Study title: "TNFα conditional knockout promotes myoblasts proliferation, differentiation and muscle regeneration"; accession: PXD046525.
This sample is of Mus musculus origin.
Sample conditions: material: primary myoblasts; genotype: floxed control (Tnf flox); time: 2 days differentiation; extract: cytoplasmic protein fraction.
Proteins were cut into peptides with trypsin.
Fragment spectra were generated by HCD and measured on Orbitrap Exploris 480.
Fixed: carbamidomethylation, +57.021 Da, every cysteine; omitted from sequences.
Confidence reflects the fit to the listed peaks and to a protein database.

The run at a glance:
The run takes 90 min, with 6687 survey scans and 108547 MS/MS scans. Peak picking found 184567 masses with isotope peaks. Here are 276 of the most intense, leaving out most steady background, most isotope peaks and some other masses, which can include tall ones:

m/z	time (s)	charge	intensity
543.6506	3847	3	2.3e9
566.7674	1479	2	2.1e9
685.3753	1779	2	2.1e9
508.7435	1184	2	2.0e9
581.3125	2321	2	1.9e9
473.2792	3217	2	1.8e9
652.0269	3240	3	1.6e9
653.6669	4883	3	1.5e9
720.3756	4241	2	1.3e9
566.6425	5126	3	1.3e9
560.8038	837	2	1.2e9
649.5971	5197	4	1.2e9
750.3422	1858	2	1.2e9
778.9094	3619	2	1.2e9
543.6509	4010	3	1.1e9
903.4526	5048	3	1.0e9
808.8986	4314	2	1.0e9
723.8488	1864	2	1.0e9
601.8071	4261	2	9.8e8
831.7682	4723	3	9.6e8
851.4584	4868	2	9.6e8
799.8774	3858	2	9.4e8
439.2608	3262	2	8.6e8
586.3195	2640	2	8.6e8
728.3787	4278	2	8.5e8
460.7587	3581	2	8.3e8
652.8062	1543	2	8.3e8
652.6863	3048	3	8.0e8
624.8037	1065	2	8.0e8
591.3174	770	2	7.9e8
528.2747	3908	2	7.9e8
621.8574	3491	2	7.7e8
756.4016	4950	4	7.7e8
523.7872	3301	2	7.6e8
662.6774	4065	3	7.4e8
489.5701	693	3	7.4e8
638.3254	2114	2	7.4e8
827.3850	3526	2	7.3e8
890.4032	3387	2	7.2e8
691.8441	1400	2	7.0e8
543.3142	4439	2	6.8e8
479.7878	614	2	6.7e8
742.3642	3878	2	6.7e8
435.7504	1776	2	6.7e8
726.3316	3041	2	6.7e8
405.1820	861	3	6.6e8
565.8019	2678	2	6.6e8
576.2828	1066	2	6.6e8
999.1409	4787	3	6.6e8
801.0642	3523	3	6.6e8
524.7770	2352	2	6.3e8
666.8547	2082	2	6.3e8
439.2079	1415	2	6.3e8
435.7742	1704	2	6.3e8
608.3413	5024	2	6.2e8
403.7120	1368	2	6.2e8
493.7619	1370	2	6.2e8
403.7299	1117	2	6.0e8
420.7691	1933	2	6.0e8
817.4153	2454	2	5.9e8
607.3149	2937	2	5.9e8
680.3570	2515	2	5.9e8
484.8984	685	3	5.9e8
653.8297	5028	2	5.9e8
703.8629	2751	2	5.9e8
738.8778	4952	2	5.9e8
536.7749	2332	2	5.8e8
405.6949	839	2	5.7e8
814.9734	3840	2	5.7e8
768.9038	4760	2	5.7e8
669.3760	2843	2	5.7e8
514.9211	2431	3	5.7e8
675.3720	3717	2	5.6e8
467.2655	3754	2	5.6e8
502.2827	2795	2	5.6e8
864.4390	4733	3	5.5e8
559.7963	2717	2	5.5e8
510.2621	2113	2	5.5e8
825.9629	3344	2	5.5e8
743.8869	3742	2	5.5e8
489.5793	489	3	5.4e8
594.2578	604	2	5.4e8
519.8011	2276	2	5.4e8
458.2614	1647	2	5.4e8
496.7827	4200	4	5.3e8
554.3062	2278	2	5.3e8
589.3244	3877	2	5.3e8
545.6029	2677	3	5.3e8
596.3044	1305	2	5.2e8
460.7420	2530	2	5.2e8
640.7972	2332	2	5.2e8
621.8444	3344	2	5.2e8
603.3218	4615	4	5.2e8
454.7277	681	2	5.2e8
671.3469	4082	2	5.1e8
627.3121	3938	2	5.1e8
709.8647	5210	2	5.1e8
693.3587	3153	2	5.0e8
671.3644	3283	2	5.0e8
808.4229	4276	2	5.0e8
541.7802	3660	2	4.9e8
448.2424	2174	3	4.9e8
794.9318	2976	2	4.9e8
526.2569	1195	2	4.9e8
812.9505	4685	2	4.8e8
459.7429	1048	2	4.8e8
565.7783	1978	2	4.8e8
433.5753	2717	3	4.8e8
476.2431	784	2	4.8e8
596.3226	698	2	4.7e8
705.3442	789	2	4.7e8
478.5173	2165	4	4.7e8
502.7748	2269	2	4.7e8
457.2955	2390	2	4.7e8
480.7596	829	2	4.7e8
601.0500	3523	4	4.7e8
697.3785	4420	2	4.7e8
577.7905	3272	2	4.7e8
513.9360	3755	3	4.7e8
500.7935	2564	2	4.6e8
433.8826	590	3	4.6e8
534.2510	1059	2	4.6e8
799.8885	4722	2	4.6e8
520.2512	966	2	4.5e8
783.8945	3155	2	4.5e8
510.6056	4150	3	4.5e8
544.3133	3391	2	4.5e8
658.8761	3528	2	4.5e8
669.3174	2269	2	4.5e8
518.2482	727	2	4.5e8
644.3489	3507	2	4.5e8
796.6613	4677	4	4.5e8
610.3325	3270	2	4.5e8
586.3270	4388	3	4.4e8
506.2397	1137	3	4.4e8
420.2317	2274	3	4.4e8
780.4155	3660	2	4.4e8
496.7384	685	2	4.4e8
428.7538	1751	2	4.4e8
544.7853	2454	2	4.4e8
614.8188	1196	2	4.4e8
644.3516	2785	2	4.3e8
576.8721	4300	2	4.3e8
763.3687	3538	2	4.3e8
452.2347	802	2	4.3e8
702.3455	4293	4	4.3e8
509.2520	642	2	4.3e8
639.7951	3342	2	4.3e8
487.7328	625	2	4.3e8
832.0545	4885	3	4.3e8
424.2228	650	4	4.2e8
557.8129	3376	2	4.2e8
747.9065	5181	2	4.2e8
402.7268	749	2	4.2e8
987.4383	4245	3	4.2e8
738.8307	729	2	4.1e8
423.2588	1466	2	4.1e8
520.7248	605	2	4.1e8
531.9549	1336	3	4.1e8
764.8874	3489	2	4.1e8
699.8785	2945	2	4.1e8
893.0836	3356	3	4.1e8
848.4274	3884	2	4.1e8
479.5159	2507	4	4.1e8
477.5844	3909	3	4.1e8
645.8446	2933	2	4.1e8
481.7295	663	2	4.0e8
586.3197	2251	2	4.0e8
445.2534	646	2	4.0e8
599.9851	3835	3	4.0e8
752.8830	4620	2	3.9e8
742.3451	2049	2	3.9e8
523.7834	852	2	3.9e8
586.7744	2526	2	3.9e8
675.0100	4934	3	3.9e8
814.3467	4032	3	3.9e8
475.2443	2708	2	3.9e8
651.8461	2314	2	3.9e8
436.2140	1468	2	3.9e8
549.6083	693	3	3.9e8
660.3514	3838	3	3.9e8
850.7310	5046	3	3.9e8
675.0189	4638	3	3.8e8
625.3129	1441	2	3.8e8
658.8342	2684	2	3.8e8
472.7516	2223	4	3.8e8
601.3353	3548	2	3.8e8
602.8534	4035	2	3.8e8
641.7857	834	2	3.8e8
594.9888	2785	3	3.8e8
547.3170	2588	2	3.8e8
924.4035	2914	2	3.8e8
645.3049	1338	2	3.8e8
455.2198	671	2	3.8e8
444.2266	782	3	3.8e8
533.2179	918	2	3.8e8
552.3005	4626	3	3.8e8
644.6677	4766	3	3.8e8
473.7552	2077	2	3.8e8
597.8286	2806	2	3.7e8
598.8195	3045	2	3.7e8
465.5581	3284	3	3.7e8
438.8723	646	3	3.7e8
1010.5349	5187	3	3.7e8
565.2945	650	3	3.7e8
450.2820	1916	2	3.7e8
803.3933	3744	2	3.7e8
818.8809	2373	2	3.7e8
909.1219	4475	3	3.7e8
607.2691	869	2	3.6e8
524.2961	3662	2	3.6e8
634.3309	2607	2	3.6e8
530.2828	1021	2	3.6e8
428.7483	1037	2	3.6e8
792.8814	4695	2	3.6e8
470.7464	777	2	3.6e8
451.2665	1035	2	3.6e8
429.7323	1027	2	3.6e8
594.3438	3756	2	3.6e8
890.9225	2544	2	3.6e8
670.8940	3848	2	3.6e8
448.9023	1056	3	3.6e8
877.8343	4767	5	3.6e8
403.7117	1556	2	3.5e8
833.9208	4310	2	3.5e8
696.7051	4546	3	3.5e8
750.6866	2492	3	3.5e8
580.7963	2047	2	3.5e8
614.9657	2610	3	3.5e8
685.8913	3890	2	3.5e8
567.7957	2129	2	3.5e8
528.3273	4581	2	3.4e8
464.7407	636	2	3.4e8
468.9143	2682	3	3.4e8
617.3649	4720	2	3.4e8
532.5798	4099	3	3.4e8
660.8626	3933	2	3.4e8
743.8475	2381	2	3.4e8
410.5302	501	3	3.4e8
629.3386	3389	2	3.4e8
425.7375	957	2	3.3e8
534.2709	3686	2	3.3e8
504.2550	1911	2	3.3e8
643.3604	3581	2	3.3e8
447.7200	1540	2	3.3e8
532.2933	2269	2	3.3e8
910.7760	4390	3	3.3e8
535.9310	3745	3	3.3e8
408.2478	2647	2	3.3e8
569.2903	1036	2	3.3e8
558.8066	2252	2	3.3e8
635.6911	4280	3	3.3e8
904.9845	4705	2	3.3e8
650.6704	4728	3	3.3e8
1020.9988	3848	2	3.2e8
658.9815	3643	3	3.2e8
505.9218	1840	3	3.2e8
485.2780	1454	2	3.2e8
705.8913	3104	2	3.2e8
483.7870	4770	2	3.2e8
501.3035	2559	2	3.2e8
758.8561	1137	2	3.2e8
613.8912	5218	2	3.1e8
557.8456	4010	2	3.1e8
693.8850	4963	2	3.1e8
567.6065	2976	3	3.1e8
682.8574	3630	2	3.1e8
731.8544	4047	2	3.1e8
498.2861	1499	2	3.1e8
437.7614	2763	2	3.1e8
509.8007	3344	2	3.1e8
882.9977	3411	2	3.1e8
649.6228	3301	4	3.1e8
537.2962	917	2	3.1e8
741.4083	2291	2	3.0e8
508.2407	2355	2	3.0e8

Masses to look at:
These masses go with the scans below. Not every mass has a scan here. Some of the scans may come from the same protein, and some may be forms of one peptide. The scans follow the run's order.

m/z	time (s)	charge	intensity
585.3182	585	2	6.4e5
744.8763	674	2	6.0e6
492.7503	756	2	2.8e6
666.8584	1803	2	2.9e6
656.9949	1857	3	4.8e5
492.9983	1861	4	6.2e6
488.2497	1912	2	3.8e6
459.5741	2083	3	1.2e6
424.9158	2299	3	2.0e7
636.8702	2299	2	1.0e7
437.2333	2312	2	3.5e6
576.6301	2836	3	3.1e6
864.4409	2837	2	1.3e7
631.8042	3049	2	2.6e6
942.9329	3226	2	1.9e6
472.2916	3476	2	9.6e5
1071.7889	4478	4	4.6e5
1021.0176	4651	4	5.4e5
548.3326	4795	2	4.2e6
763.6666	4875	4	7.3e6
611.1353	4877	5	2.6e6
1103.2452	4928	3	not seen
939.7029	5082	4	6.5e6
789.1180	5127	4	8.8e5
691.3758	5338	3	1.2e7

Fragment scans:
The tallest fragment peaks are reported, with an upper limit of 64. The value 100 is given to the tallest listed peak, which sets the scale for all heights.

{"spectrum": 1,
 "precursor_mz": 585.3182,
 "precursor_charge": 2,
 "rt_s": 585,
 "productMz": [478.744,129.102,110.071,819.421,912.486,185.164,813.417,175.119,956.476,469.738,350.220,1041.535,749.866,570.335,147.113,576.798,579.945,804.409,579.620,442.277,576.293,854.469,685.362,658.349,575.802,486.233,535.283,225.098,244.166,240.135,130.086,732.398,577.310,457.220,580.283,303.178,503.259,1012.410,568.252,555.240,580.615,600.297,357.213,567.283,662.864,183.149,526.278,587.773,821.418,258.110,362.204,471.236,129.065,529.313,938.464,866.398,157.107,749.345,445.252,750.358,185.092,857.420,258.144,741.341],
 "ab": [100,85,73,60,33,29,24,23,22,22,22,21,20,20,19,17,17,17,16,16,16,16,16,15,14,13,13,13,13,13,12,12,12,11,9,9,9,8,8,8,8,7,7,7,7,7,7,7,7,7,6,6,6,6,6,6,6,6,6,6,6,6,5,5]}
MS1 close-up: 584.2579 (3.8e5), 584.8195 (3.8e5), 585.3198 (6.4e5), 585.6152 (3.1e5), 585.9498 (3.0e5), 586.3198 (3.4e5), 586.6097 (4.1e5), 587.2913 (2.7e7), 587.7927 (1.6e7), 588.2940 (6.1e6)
Possible identities:
  KEVQDQPGLR (confidence 0.99)
Explained peaks:
mz,ion
157.11,y1-H2O
175.12,y1
240.14,b2-H2O
258.14,b2
357.21,b3
442.28,y4
570.34,y5
576.80,precursor-NH3++
600.30,b5
685.36,y6
813.42,y7
912.49,y8
1041.54,y9

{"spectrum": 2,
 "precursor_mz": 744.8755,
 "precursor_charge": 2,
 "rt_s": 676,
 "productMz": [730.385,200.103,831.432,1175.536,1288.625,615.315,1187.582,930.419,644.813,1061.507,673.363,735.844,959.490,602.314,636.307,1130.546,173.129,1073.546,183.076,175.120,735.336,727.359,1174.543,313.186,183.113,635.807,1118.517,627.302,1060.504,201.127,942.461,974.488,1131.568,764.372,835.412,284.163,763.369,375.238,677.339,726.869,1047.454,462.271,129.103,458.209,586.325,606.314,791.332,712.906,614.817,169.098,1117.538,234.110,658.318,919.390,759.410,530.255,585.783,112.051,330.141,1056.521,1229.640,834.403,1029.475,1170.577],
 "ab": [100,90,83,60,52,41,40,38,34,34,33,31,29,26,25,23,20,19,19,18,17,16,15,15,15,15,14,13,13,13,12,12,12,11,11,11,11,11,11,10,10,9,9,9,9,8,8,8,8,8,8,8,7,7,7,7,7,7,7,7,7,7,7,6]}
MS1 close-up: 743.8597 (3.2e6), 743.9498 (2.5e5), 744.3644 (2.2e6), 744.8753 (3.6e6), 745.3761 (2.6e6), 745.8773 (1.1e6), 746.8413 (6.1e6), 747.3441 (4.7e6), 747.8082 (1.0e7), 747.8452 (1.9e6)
Possible identities:
  VTTGGNQTGPNSSIR (confidence 0.99)
Explained peaks:
mz,ion
173.13,a2
175.12,y1
183.11,b2-H2O
284.16,b3-H2O
330.14,int TGGN
375.24,y3
462.27,y4
530.26,b6
585.78,y12-NH3++
635.81,y13-H2O++
636.31,y13-NH3++
644.81,y13++
658.32,b7
673.36,y6
730.39,y7
831.43,y8
942.46,y9-NH3
959.49,y9
1056.52,y10-NH3
1073.55,y10
1130.55,y11
1187.58,y12
1288.63,y13

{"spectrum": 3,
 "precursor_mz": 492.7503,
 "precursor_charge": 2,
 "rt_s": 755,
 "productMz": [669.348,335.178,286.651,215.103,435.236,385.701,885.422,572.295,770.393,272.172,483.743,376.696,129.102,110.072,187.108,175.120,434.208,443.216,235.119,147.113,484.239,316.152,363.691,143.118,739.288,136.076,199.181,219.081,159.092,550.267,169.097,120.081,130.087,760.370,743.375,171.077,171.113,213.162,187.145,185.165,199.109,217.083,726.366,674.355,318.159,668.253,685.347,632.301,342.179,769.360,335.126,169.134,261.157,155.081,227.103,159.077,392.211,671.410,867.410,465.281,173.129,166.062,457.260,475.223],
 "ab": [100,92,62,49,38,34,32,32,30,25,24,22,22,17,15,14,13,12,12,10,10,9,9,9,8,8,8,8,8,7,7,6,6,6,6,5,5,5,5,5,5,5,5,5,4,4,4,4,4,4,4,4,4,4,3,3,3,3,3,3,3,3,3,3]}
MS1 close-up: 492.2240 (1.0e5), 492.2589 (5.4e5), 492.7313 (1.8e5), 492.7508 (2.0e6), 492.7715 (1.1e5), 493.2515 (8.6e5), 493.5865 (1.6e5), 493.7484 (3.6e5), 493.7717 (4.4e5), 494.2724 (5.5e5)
Possible identities:
  VDTPHYPR (confidence 0.99)
Explained peaks:
mz,ion
110.07,Imm-H
136.08,Imm-Y
171.11,int TP-CO
175.12,y1
187.11,a2
199.11,int TP
215.10,b2
217.08,int DT
235.12,int PH
272.17,y2
286.65,y4++
316.15,b3
335.18,y5++
376.70,y6-H2O++
385.70,y6++
434.21,y7-H2O++
435.24,y3
443.22,y7++
483.74,precursor-H2O++
484.24,precursor-NH3++
550.27,b5
572.30,y4
669.35,y5
770.39,y6
867.41,y7-H2O
885.42,y7

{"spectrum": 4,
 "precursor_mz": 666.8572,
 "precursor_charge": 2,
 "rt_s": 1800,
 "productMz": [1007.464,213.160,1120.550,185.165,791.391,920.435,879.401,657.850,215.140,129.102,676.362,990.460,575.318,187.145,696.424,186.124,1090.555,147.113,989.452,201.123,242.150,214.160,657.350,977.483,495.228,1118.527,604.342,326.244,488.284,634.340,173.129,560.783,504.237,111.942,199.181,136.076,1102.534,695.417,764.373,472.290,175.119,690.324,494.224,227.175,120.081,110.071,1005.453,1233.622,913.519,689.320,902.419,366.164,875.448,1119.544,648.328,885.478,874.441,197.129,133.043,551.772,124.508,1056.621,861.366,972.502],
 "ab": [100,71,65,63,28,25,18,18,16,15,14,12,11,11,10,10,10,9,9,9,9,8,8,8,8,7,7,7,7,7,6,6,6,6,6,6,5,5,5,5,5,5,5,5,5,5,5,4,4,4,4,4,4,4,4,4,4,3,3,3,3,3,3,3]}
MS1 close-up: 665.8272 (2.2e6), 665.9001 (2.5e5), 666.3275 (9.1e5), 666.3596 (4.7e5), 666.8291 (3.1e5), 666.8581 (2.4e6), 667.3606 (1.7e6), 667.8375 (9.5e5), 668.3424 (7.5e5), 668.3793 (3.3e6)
Possible identities:
  VLLSEDTSGGNIK (confidence 0.99)
Explained peaks:
mz,ion
129.10,y1-H2O
147.11,y1
173.13,int LS-CO
185.17,a2
199.18,int LL-CO
201.12,int LS
213.16,b2
227.18,int LL
326.24,b3
488.28,y5
495.23,y10-H2O++
504.24,y10++
551.77,y11-H2O++
560.78,y11++
575.32,y6
657.35,b6
657.85,precursor-H2O++
676.36,y7
791.39,y8
902.42,y9-H2O
920.44,y9
989.45,y10-H2O
1007.46,y10
1102.53,y11-H2O
1120.55,y11

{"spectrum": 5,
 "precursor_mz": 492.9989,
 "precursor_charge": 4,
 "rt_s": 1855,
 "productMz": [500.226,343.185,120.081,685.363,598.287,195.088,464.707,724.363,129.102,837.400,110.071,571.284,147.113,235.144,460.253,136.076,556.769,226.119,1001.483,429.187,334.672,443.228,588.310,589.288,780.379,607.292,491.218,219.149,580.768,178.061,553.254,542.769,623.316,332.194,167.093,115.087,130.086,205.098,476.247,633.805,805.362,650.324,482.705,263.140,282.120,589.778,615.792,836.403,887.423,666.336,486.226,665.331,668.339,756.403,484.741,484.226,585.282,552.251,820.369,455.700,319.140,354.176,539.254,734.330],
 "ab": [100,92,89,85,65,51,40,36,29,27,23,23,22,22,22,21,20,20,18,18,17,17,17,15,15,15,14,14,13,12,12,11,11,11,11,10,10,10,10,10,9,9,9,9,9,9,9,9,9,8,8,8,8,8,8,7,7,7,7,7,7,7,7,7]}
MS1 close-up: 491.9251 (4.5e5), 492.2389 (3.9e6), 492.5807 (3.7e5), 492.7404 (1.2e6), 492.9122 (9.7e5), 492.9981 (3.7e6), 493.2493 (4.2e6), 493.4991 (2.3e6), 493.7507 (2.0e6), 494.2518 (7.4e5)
Possible identities:
  GHSFSFHGAALTAPQQGQK (confidence 0.99)
Explained peaks:
mz,ion
110.07,Imm-H
120.08,Imm-F
129.10,y1-H2O
130.09,y1-NH3
147.11,y1
167.09,a2
195.09,b2
226.12,int PQ
282.12,b3
332.19,y3
334.67,y6-NH3++
343.19,y6++
354.18,int PQQ
429.19,b4
443.23,y4-NH3
455.70,b9-H2O++
460.25,y4
464.71,b9++
491.22,b10-H2O++
500.23,b10++
539.25,int PQQGQ
556.77,b11++
571.28,y5-NH3
588.31,y5
598.29,b12-H2O++
607.29,b12++
633.81,b13-H2O++
668.34,y6-NH3
685.36,y6
756.40,y7

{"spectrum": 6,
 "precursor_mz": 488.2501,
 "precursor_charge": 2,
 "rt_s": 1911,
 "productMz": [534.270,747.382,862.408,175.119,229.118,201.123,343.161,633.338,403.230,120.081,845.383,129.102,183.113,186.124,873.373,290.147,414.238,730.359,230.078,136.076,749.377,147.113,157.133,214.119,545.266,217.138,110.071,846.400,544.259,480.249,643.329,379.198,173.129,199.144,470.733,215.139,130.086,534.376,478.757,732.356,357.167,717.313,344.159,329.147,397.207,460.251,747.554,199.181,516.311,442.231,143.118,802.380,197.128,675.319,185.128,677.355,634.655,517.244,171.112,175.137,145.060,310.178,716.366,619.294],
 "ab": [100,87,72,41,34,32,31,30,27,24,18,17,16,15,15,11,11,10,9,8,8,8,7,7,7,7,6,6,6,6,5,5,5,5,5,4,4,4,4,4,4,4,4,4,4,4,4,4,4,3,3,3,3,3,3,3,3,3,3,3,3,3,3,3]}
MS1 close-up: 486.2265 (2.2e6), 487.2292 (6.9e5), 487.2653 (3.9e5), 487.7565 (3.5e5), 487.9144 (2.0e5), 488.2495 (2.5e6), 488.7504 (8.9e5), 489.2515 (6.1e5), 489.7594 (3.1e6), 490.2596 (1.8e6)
Possible identities:
  LDNVMLDR (confidence 0.99)
Explained peaks:
mz,ion
175.12,y1
186.12,int NV-CO
201.12,a2
214.12,int NV
229.12,b2
230.08,int DN
290.15,y2
329.15,int DNV
343.16,b3
403.23,y3
414.24,a4
442.23,b4
517.24,y4-NH3
534.27,y4
633.34,y5
730.36,y6-NH3
747.38,y6
845.38,y7-NH3
862.41,y7

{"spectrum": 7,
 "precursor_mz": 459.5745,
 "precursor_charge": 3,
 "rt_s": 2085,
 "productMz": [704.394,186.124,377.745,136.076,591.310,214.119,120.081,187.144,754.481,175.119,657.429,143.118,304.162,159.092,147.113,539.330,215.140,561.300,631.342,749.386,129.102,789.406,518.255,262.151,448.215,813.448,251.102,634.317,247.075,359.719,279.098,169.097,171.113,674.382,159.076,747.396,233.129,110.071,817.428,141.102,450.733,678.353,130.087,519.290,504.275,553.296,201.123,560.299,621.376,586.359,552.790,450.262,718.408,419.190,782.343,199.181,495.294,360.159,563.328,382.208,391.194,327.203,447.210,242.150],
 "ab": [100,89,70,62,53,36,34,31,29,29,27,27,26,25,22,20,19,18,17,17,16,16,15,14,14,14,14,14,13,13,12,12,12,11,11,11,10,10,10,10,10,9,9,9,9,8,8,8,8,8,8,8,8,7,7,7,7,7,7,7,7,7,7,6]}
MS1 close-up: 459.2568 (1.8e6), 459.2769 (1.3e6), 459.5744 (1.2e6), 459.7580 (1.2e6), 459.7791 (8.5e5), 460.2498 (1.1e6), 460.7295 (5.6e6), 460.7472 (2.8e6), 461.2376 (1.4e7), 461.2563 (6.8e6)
Possible identities:
  AHTHLWLVDER (confidence 0.90)
Explained peaks:
mz,ion
110.07,Imm-H
159.09,Imm-W
175.12,y1
304.16,y2
419.19,y3
447.21,b4
518.26,y4
560.30,b5
631.34,y5
817.43,y6

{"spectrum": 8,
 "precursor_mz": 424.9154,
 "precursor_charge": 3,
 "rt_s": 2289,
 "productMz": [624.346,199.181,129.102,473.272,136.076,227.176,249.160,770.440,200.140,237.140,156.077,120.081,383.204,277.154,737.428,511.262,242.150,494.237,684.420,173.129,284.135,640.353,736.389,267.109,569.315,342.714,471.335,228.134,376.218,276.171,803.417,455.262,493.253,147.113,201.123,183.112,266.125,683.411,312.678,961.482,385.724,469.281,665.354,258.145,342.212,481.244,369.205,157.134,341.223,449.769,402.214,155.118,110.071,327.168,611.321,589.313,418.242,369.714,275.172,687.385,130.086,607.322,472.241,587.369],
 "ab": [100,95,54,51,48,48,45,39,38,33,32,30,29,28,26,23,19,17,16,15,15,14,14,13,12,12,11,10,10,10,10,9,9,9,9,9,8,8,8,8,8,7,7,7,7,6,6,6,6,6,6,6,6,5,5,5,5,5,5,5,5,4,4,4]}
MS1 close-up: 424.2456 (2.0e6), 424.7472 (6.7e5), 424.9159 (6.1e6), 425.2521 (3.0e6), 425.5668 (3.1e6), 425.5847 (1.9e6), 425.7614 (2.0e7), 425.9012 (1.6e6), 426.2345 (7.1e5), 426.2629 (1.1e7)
Possible identities:
  NLFKPSLPTQK (confidence 0.99)
Explained peaks:
mz,ion
120.08,Imm-F
129.10,y1-H2O
130.09,y1-NH3
147.11,y1
200.14,a2
228.13,b2
237.14,y4++
258.15,y2-NH3
275.17,y2
327.17,int PTQ
376.22,y3
385.72,y7++
449.77,y8++
455.26,y4-H2O
473.27,y4
687.39,b6
770.44,y7
Apparently also in the isolation window: LSLGTYASLHGR (3+), giving b2 201.12, y5 569.32, y6 640.35, y7 803.42, y9 961.48

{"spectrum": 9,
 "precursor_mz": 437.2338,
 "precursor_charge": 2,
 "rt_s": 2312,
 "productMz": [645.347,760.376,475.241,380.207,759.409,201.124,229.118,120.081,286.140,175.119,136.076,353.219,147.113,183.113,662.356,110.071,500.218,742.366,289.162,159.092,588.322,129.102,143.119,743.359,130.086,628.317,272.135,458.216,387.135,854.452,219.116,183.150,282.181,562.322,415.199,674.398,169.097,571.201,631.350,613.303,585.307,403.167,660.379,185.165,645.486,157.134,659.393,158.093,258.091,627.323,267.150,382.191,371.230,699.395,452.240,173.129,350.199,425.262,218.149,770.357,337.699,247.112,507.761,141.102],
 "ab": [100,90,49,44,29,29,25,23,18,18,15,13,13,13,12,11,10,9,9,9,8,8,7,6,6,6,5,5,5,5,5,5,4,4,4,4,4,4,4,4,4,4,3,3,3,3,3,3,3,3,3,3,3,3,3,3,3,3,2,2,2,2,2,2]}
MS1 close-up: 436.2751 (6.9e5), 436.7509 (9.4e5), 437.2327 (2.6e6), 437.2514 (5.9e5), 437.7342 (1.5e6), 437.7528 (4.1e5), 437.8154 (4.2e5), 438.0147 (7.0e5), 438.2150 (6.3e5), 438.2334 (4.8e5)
Possible identities:
  LDGLWNR (confidence 0.99)
Explained peaks:
mz,ion
158.09,y1-NH3
159.09,Imm-W
175.12,y1
201.12,a2
229.12,b2
272.14,y2-NH3
286.14,b3
289.16,y2
458.22,y3-NH3
475.24,y3
585.31,b5
588.32,y4
628.32,y5-NH3
645.35,y5
742.37,y6-H2O
760.38,y6

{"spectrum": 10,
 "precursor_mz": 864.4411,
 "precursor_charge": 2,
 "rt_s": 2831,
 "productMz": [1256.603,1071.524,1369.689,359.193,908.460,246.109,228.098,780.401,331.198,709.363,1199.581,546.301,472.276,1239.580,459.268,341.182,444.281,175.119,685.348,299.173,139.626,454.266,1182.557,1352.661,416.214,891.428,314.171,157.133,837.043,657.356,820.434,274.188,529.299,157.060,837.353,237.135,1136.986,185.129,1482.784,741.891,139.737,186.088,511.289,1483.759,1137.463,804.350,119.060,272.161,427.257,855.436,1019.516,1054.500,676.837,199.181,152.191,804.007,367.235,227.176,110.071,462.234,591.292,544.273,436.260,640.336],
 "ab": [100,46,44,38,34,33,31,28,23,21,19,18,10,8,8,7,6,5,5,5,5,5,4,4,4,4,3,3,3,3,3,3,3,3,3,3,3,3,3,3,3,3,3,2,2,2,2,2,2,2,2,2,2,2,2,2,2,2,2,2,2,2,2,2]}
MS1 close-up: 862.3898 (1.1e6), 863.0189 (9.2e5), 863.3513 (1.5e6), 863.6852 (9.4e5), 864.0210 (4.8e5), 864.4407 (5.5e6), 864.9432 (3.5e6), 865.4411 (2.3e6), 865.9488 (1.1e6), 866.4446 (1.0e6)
Possible identities:
  SSAILGQYQAYSGQVR (confidence 0.99)
Explained peaks:
mz,ion
157.06,b2-H2O
157.13,int AI-CO
175.12,y1
185.13,int AI
186.09,int GQ
199.18,int IL-CO
227.18,int IL
228.10,b3-H2O
246.11,b3
272.16,int SAI
274.19,y2
299.17,int LGQ
331.20,a4
341.18,b4-H2O
359.19,b4
444.28,a5
454.27,b5-H2O
459.27,y4
462.23,int LGQY
472.28,b5
511.29,b6-H2O
529.30,b6
546.30,y5
591.29,y10-H2O++
640.34,b7-NH3
657.36,b7
676.84,y12-NH3++
685.35,y12++
709.36,y6
741.89,y13++
780.40,y7
855.44,precursor-H2O++
891.43,y8-NH3
908.46,y8
1019.52,b10
1054.50,y9-NH3
1071.52,y9
1199.58,y10
1239.58,y11-NH3
1256.60,y11
1352.66,y12-NH3
1369.69,y12
1482.78,y13

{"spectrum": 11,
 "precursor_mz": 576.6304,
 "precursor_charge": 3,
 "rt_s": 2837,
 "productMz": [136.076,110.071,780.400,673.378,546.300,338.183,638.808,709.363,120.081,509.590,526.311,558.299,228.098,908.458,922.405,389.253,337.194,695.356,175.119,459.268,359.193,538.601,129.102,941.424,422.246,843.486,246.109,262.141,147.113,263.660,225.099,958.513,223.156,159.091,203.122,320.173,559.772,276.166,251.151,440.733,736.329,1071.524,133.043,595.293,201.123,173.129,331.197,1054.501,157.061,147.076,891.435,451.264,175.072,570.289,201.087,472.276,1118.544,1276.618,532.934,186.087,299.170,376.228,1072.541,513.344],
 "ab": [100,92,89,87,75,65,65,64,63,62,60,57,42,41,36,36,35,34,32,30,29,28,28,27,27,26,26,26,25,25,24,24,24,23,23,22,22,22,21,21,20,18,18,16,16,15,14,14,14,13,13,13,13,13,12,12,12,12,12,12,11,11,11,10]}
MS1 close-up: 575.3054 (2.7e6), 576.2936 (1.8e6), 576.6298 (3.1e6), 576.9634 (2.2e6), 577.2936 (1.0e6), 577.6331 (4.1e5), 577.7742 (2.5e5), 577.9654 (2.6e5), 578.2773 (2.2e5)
The same neutral mass as scan 10, at another charge and at about the same time. Shared peaks include that scan's b5, y1, y4, y5, y6, y7, y8 and y9.
Possible identities:
  SSAILGQYQAYSGQVR (confidence 0.99)
Explained peaks:
mz,ion
136.08,Imm-Y
147.08,a2
157.06,b2-H2O
175.07,b2
175.12,y1
228.10,b3-H2O
246.11,b3
299.17,int LGQ
331.20,a4
359.19,b4
459.27,y4
472.28,b5
546.30,y5
709.36,y6
780.40,y7
891.44,y8-NH3
908.46,y8
1054.50,y9-NH3
1071.52,y9

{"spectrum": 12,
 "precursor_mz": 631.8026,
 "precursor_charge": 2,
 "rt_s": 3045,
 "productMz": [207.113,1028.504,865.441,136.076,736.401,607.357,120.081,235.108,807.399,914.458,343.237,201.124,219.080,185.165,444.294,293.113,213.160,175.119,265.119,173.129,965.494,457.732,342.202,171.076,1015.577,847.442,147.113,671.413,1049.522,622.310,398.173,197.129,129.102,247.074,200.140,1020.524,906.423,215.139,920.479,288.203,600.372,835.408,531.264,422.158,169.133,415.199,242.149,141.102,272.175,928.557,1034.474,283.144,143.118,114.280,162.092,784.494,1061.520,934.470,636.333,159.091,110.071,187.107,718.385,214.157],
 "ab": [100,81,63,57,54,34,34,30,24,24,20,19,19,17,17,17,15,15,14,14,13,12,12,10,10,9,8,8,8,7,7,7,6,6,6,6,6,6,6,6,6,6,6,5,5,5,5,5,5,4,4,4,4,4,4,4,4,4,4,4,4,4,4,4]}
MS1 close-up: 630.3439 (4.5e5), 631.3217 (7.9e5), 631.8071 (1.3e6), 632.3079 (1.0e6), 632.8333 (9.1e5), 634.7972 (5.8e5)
Possible identities:
  SFYEEYGVIR (confidence 0.90)
Explained peaks:
mz,ion
120.08,Imm-F
136.08,Imm-Y
175.12,y1
185.17,int VI-CO
207.11,a2
213.16,int VI
235.11,b2
265.12,int YE-CO
288.20,y2
293.11,int YE
398.17,b3
422.16,int YEE
444.29,y4
607.36,y5
718.39,y6-H2O
736.40,y6
865.44,y7
1028.50,y8

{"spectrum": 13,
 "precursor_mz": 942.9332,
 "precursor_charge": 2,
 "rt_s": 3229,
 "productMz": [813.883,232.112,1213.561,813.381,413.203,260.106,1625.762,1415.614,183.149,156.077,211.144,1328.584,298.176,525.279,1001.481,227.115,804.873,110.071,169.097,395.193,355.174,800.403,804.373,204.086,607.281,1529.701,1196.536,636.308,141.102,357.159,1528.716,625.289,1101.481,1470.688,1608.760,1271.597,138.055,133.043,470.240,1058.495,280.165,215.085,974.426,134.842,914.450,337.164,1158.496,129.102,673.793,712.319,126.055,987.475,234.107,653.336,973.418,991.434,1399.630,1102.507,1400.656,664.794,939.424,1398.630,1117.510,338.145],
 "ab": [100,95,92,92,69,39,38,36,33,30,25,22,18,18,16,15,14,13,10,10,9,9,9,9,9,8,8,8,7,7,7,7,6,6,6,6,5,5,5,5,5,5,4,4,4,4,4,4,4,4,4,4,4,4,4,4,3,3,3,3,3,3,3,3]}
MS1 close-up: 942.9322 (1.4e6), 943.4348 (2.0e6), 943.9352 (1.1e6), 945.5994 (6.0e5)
Possible identities:
  CVPLSDPDSNFQGLQAH (confidence 0.99)
Explained peaks:
mz,ion
110.07,Imm-H
133.04,a1
156.08,y1
183.15,int PL-CO
211.14,int PL
227.12,y2
232.11,a2
260.11,b2
280.17,int PLS-H2O
298.18,int PLS
337.16,y3-H2O
338.15,y3-NH3
355.17,y3
357.16,b3
413.20,int PLSD
470.24,b4
525.28,y5
607.28,y11++
636.31,y6-NH3
653.34,y6
664.79,y12++
800.40,y7
804.37,y15-H2O++
804.87,y15-NH3++
813.38,y15++
813.88,y15++ iso1
914.45,y8
1001.48,y9
1196.54,y11-NH3
1213.56,y11
1328.58,y12
1415.61,y13
1528.72,y14
1625.76,y15

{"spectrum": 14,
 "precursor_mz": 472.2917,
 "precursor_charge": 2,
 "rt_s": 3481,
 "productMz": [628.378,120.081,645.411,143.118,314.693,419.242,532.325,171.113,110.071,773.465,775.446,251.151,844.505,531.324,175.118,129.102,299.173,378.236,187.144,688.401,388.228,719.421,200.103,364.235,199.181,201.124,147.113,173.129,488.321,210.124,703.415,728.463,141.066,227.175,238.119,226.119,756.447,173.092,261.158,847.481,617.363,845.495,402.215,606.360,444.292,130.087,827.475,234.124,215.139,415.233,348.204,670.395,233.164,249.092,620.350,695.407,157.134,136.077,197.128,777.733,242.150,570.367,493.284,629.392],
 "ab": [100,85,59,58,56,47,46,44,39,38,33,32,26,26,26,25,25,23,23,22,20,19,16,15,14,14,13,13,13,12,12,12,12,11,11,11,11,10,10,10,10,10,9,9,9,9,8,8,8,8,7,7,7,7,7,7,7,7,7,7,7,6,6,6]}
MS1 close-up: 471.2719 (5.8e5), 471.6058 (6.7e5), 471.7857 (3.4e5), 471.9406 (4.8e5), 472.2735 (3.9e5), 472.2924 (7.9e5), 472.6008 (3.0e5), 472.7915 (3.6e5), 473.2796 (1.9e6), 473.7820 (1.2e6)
Possible identities:
  VAQILPFR (confidence 0.99)
Explained peaks:
mz,ion
120.08,Imm-F
143.12,a2
171.11,b2
175.12,y1
199.18,int IL-CO
200.10,int AQ
227.18,int IL
242.15,int QI
299.17,b3
314.69,y5-NH3++
402.22,y3-NH3
419.24,y3
532.33,y4
628.38,y5-NH3
645.41,y5
756.45,y6-NH3
773.47,y6
827.48,y7-NH3
844.51,y7

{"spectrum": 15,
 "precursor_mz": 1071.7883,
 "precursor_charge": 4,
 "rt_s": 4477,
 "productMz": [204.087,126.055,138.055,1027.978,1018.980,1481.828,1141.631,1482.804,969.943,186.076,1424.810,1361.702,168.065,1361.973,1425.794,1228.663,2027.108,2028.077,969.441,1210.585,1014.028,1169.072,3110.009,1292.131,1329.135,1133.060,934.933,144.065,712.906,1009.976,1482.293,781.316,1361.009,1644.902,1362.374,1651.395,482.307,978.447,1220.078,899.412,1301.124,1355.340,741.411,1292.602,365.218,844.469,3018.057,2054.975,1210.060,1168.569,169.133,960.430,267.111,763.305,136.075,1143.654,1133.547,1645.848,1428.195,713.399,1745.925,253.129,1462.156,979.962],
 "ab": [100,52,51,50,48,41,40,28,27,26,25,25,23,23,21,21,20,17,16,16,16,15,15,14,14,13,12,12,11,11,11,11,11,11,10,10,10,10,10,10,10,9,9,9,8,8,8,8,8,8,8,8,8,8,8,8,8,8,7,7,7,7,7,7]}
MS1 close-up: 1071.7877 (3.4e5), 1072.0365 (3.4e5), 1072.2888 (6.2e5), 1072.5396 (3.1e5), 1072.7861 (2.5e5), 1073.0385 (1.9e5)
Possible identities: not identified

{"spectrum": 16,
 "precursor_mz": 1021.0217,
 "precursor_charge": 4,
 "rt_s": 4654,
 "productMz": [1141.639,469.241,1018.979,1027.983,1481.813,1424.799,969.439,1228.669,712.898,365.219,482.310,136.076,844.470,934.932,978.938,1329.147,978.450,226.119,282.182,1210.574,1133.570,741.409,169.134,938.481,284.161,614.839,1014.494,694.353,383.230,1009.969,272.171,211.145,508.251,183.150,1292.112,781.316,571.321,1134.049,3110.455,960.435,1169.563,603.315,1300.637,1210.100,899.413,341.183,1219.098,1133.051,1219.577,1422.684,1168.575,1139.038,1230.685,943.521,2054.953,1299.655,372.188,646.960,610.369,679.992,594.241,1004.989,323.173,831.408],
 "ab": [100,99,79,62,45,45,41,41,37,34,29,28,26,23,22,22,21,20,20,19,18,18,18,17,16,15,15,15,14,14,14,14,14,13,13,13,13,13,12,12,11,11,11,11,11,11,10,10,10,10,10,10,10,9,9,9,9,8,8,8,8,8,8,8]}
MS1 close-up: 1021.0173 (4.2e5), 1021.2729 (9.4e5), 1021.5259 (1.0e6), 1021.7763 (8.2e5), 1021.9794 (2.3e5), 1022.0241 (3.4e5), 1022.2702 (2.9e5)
Possible identities:
  EHQEQEPELGGAHAANVASVPIATYGPVSPTVSFQPLPR (confidence 0.90)
Explained peaks:
mz,ion
136.08,Imm-Y
183.15,int PI-CO
211.15,int PI
226.12,int QP
272.17,y2
282.18,int PIA
284.16,int SVP
341.18,int GPVS
372.19,int NVAS
383.23,int PIAT
482.31,y4
571.32,y10++
603.32,int PIATYG
610.37,y5
614.84,y11++
712.90,y13++
741.41,y14++
781.32,b6
844.47,y7
899.41,b17++
934.93,b18++
969.44,b19-H2O++
978.45,b19++
1018.98,b20-H2O++
1027.98,b20++
1133.05,b22++
1141.64,y10
1168.58,b23++
1210.10,b24-H2O++
1210.57,b24-NH3++
1219.10,b24++
1228.67,y11
1292.11,b25-NH3++
1300.64,b25++
1329.15,b26++
1424.80,y13
1481.81,y14
2054.95,b20

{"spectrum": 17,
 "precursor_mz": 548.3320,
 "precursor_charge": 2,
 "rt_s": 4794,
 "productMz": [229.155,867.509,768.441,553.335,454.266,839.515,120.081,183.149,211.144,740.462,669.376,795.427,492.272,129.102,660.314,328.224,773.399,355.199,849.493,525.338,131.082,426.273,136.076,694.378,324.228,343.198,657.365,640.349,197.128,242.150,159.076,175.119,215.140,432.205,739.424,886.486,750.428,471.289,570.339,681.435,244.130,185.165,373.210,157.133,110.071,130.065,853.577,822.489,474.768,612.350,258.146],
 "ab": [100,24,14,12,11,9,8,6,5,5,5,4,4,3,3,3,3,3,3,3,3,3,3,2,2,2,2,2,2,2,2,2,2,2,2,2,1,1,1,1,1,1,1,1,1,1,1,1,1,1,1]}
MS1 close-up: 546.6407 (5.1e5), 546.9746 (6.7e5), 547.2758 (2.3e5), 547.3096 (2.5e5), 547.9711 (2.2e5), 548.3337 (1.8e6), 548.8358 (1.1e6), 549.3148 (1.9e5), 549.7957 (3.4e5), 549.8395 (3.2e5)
Possible identities:
  KWPISGVVPL (confidence 0.75)
Explained peaks:
mz,ion
197.13,int VP
211.14,y2-H2O
229.16,y2
244.13,int SGV
258.15,int ISG
328.22,y3
343.20,int SGVV
355.20,int PISG
454.27,int PISGV
553.34,y6-H2O
612.35,b5
669.38,b6
750.43,b7-H2O
768.44,b7
839.52,a8
849.49,b8-H2O
867.51,b8

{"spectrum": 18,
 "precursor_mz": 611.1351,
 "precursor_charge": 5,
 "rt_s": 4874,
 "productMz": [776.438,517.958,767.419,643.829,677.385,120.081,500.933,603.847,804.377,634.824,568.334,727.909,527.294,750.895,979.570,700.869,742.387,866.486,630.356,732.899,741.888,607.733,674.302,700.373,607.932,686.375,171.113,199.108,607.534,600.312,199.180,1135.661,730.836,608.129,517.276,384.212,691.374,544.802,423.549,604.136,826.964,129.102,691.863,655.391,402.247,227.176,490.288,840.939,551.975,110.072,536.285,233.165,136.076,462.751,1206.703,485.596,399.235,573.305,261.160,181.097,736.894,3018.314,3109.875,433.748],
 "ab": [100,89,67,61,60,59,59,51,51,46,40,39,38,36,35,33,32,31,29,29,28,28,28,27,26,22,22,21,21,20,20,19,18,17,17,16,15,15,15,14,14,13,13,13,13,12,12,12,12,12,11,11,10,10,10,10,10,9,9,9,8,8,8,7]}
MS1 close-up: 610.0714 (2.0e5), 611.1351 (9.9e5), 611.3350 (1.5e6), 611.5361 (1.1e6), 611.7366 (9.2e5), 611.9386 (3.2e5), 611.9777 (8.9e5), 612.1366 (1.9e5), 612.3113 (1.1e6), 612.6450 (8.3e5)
Possible identities:
  RELQKPDGFQSLTPTFAGVLVHIDNLR (confidence 0.99)
Explained peaks:
mz,ion
110.07,Imm-H
120.08,Imm-F
171.11,int TP-CO
181.10,int TP-H2O
199.11,int TP
384.21,y6++
399.24,b3
402.25,y3
433.75,y7++
462.75,b8++
490.29,y8++
500.93,b13+++
517.28,y4
517.96,y14+++
527.29,b4
536.29,b9++
568.33,y10++
573.31,int PTFAGV
600.31,b10++
603.85,y11++
607.53,precursor-H2O^5
607.73,precursor-NH3^5
607.93,precursor-NH3^5 iso1
608.13,precursor-NH3^5 iso2
630.36,y5
634.82,b11-H2O++
643.83,b11++
655.39,b5
677.39,y12++
691.37,b12-H2O++
691.86,b12-NH3++
700.37,b12++
700.87,b12++ iso1
727.91,y13++
741.89,b13-H2O++
742.39,b13-NH3++
750.90,b13++
767.42,y6
776.44,y14++
826.96,y15++
840.94,b15-H2O++
866.49,y7
979.57,y8
1135.66,y10
1206.70,y11

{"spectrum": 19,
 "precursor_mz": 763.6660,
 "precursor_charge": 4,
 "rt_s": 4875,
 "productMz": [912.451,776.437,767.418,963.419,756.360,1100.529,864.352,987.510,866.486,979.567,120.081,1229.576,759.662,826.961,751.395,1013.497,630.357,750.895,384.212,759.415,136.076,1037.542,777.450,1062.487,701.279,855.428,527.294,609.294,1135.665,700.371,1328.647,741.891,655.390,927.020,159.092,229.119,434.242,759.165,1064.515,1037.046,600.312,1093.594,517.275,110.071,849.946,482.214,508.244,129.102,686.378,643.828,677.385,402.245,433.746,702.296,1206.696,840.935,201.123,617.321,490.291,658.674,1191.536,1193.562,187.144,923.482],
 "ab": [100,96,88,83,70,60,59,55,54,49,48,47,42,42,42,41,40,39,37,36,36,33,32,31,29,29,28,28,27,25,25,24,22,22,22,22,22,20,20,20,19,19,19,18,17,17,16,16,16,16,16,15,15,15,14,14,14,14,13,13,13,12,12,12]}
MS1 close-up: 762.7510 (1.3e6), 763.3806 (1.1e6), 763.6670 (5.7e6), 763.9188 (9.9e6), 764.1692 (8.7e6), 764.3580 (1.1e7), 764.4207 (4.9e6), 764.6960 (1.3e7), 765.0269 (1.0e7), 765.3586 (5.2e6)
The same neutral mass as scan 18, at another charge and at about the same time. The peaks in common include scan 18's y7++, y8, y8++, y10, y11, y12++, y14++ and y15++.
Possible identities:
  RELQKPDGFQSLTPTFAGVLVHIDNLR (confidence 0.99)
Explained peaks:
mz,ion
110.07,Imm-H
120.08,Imm-F
201.12,int SL
229.12,int ID
384.21,y6++
402.25,y3
433.75,y7++
434.24,b7++
490.29,y8++
517.28,y4
527.29,b4
600.31,b10++
630.36,y5
643.83,b11++
655.39,b5
658.67,b18+++
677.39,y12++
700.37,b12++
741.89,b13-H2O++
750.90,b13++
751.40,b13++ iso1
759.17,precursor-H2O++++
759.42,precursor-NH3++++
759.66,precursor-NH3++++ iso1
767.42,y6
776.44,y14++
826.96,y15++
840.94,b15-H2O++
849.95,b15++
866.49,y7
923.48,b16++
927.02,y17++
979.57,y8
987.51,b18++
1037.05,b19++
1037.54,b19++ iso1
1093.59,b20++
1135.67,y10
1206.70,y11
Apparently also in the isolation window: WGEAGAEYVVESTGVFTTMEK (3+), giving y4 508.24, y5 609.29, y6 756.36, y7 855.43, b8 864.35, y8 912.45, b9 963.42, y9 1013.50, b10 1062.49, y10 1100.53, b11 1191.54, y11 1229.58, y12 1328.65

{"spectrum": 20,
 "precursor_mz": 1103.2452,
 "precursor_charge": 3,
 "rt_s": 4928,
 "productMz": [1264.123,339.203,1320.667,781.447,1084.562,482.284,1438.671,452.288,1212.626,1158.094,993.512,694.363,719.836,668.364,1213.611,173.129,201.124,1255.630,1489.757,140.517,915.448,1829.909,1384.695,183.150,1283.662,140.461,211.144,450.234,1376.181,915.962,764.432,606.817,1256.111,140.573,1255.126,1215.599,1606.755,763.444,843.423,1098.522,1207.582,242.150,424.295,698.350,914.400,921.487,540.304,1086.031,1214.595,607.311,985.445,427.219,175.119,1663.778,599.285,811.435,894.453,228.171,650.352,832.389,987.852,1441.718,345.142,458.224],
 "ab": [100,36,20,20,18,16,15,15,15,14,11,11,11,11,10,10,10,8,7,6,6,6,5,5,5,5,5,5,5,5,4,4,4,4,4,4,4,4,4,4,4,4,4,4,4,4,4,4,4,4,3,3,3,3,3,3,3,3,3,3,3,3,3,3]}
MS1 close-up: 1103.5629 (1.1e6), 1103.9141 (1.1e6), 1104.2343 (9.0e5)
Possible identities:
  SLEPLQLPDFPAAVSGPSAFAPGHNIPDHGLR (confidence 0.90)
Explained peaks:
mz,ion
173.13,a2
175.12,y1
183.15,int PL-CO
201.12,b2
211.14,int PL
242.15,int LQ
339.20,int PLQ
427.22,b4
452.29,int PLQL
482.28,y4
540.30,b5
599.29,int PDFPAA
606.82,y11++
650.35,b6-H2O
668.36,b6
694.36,y6
763.44,b7-H2O
764.43,b7-NH3
781.45,b7
843.42,y16++
915.45,y18++
921.49,y8
993.51,b9
1084.56,y22++
1158.09,y23++
1212.63,y11
1215.60,y24++
1255.13,y25-H2O++
1255.63,y25-NH3++
1264.12,y25++
1283.66,y12
1320.67,y26++
1376.18,y27-NH3++
1384.70,y27++
1489.76,y29++
1829.91,y18

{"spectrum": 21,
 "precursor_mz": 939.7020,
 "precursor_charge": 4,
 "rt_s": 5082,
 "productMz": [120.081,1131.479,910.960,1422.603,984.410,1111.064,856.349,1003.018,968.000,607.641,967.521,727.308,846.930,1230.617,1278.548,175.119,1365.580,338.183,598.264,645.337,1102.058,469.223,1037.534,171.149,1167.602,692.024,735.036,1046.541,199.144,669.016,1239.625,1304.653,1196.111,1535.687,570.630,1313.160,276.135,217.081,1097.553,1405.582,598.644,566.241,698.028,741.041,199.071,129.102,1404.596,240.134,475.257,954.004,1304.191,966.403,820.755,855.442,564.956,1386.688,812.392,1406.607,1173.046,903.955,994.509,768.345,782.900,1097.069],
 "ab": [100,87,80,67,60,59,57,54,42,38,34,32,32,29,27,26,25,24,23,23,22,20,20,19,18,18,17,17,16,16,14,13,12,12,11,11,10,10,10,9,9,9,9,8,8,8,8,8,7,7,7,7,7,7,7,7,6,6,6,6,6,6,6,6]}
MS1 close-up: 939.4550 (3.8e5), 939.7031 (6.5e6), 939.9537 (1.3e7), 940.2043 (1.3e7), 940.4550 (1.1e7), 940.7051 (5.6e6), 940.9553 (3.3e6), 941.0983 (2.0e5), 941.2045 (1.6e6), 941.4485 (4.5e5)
Possible identities:
  VVFEKPFGHDHLSAQQLASELGSFFQEEEMYR (confidence 0.99)
Explained peaks:
mz,ion
120.08,Imm-F
171.15,a2
175.12,y1
199.07,int SE-H2O
199.14,b2
217.08,int SE
276.14,int FQ
338.18,y2
469.22,y3
475.26,b4
564.96,b15+++
566.24,y8++
598.26,y4
607.64,b16+++
645.34,b17+++
669.02,b18+++
698.03,b19+++
727.31,y5
741.04,b20+++
768.35,y12++
782.90,b14++
846.93,b15++
856.35,y6
910.96,b16++
966.40,y7-H2O
984.41,y7
994.51,b18-NH3++
1003.02,b18++
1037.53,b19-H2O++
1046.54,b19++
1102.06,b20-H2O++
1111.06,b20++
1131.48,y8
1167.60,b21++
1196.11,b22++
1230.62,b23-H2O++
1239.63,b23++
1278.55,y9
1304.65,b24-NH3++
1313.16,b24++
1365.58,y10
1386.69,b25++
1404.60,y11-H2O
1405.58,y11-NH3
1422.60,y11
1535.69,y12

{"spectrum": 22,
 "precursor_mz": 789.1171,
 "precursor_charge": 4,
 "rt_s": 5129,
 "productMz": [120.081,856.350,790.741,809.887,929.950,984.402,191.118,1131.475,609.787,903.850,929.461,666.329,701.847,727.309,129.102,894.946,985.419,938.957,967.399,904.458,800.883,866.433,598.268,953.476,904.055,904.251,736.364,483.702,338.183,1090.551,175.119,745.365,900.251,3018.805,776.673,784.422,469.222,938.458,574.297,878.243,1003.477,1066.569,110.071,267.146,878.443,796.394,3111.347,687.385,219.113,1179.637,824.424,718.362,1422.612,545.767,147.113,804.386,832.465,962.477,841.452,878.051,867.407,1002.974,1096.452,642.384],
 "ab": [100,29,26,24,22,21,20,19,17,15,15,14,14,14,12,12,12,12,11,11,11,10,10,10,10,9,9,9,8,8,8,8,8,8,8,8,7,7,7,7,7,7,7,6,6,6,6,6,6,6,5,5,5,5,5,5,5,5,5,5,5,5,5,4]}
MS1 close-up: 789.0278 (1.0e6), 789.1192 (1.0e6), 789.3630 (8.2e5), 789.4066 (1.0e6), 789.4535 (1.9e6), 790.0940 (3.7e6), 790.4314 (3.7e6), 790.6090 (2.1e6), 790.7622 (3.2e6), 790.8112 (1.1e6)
Relative to scan 21, the neutral mass is about 602.34 Da lighter. The peaks in common include scan 21's y2, y3, y4, y5, y6, y7, y8 and y11. Moved by the same mass, divided by the ion's charge: scan 21's b15++ to 545.77 (b10++ here), b16++ to 609.79 (b11++ here), b18++ to 701.85 (b13++ here), b19++ to 745.37 (b14++ here), b20++ to 809.89 (b15++ here).
Possible identities:
  PFGHDHLSAQQLASELGSFFQEEEMYR (confidence 0.99)
Explained peaks:
mz,ion
110.07,Imm-H
120.08,Imm-F
175.12,y1
338.18,y2
469.22,y3
483.70,y7-H2O++
545.77,b10++
598.27,y4
609.79,b11++
666.33,b12++
701.85,b13++
727.31,y5
736.36,b14-H2O++
745.37,b14++
800.88,b15-H2O++
804.39,b7
809.89,b15++
856.35,y6
866.43,b16++
867.41,y22+++
894.95,b17++
929.46,b18-H2O++
929.95,b18-NH3++
938.46,b18++
938.96,b18++ iso1
967.40,y7-NH3
984.40,y7
1002.97,b19-H2O++
1003.48,b19-NH3++
1131.48,y8
1422.61,y11

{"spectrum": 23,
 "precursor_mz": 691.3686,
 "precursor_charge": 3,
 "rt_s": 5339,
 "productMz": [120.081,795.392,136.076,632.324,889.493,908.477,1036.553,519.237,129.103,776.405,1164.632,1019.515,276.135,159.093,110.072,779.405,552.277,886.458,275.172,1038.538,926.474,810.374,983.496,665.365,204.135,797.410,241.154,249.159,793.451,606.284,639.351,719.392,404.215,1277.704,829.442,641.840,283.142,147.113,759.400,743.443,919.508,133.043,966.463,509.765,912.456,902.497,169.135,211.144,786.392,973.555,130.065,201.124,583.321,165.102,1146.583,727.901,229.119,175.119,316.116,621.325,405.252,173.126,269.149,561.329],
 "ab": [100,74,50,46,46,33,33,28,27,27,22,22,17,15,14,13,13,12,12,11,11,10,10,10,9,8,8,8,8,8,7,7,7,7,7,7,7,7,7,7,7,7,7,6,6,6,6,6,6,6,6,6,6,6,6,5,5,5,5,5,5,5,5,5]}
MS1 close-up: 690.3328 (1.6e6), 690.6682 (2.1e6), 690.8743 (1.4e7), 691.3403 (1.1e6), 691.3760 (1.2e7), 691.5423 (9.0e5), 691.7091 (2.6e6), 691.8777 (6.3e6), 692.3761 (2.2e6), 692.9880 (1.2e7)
Possible identities:
  KYLWQGLFQLYLDEAGK (confidence 0.99)
Explained peaks:
mz,ion
120.08,Imm-F
129.10,y1-H2O
136.08,Imm-Y
147.11,y1
159.09,Imm-W
201.12,int LD-CO
204.14,y2
229.12,int LD
275.17,y3
276.14,int FQ
316.12,int DEA
404.22,y4
405.25,b3
509.77,y9-H2O++
519.24,y5
632.32,y6
639.35,b10++
719.39,b5
776.41,b6
795.39,y7
889.49,b7
908.48,y8
926.47,b15-NH3++
1019.52,b8-NH3
1036.55,b8
1164.63,b9
1277.70,b10

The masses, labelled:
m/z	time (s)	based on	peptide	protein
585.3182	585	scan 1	KEVQDQPGLR	H6pd
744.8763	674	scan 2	VTTGGNQTGPNSSIR	Mavs
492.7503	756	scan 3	VDTPHYPR	Prkcd
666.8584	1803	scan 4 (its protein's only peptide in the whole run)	VLLSEDTSGGNIK	Slc11a2 (or a close relative) (rests on one peptide)
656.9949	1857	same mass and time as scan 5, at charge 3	GHSFSFHGAALTAPQQGQK	H6pd
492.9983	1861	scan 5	GHSFSFHGAALTAPQQGQK	H6pd
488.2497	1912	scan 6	LDNVMLDR	Prkcd
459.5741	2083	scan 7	AHTHLWLVDER	H6pd
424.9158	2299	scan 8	NLFKPSLPTQK	H6pd
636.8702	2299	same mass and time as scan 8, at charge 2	NLFKPSLPTQK	H6pd
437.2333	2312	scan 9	LDGLWNR	H6pd
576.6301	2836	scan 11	SSAILGQYQAYSGQVR	H6pd
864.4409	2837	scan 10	SSAILGQYQAYSGQVR	H6pd
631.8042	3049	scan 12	SFYEEYGVIR	H6pd
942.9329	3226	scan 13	CVPLSDPDSNFQGLQAH	H6pd
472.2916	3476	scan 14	VAQILPFR	H6pd
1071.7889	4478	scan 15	unlabelled	-
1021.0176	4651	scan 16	EHQEQEPELGGAHAANVASVPIATYGPVSPTVSFQPLPR	Mavs
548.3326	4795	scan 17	KWPISGVVPL (uncertain)	H6pd, if the peptide is right
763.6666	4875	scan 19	RELQKPDGFQSLTPTFAGVLVHIDNLR	H6pd
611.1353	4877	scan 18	RELQKPDGFQSLTPTFAGVLVHIDNLR	H6pd
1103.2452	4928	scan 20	SLEPLQLPDFPAAVSGPSAFAPGHNIPDHGLR	Mavs
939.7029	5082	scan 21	VVFEKPFGHDHLSAQQLASELGSFFQEEEMYR	H6pd
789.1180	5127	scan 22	PFGHDHLSAQQLASELGSFFQEEEMYR	H6pd
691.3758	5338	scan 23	KYLWQGLFQLYLDEAGK	H6pd

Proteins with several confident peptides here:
- Scans 1, 5, 7, 8, 9, 10, 11, 12, 13, 14, 18, 19, 21, 22 and 23: 13 peptides of GDH/6PGL endoplasmic bifunctional protein (H6pd, Q8CFX1). These scans cover residues 37-72, 167-198, 208-215, 222-228, 249-258, 303-345, 414-424, 426-435 and 610-637 of its 789 residues. Scan 17 may belong here too.
- Scans 2, 16 and 20: 3 peptides of Mitochondrial antiviral-signaling protein (Mavs, Q8VCF0). These scans cover residues 104-135, 192-230 and 372-386 of its 503 residues.
- Scans 3 and 6: 2 peptides of Protein kinase C delta type (Prkcd, P28867). These scans cover residues 474-481 and 560-567 of its 674 residues.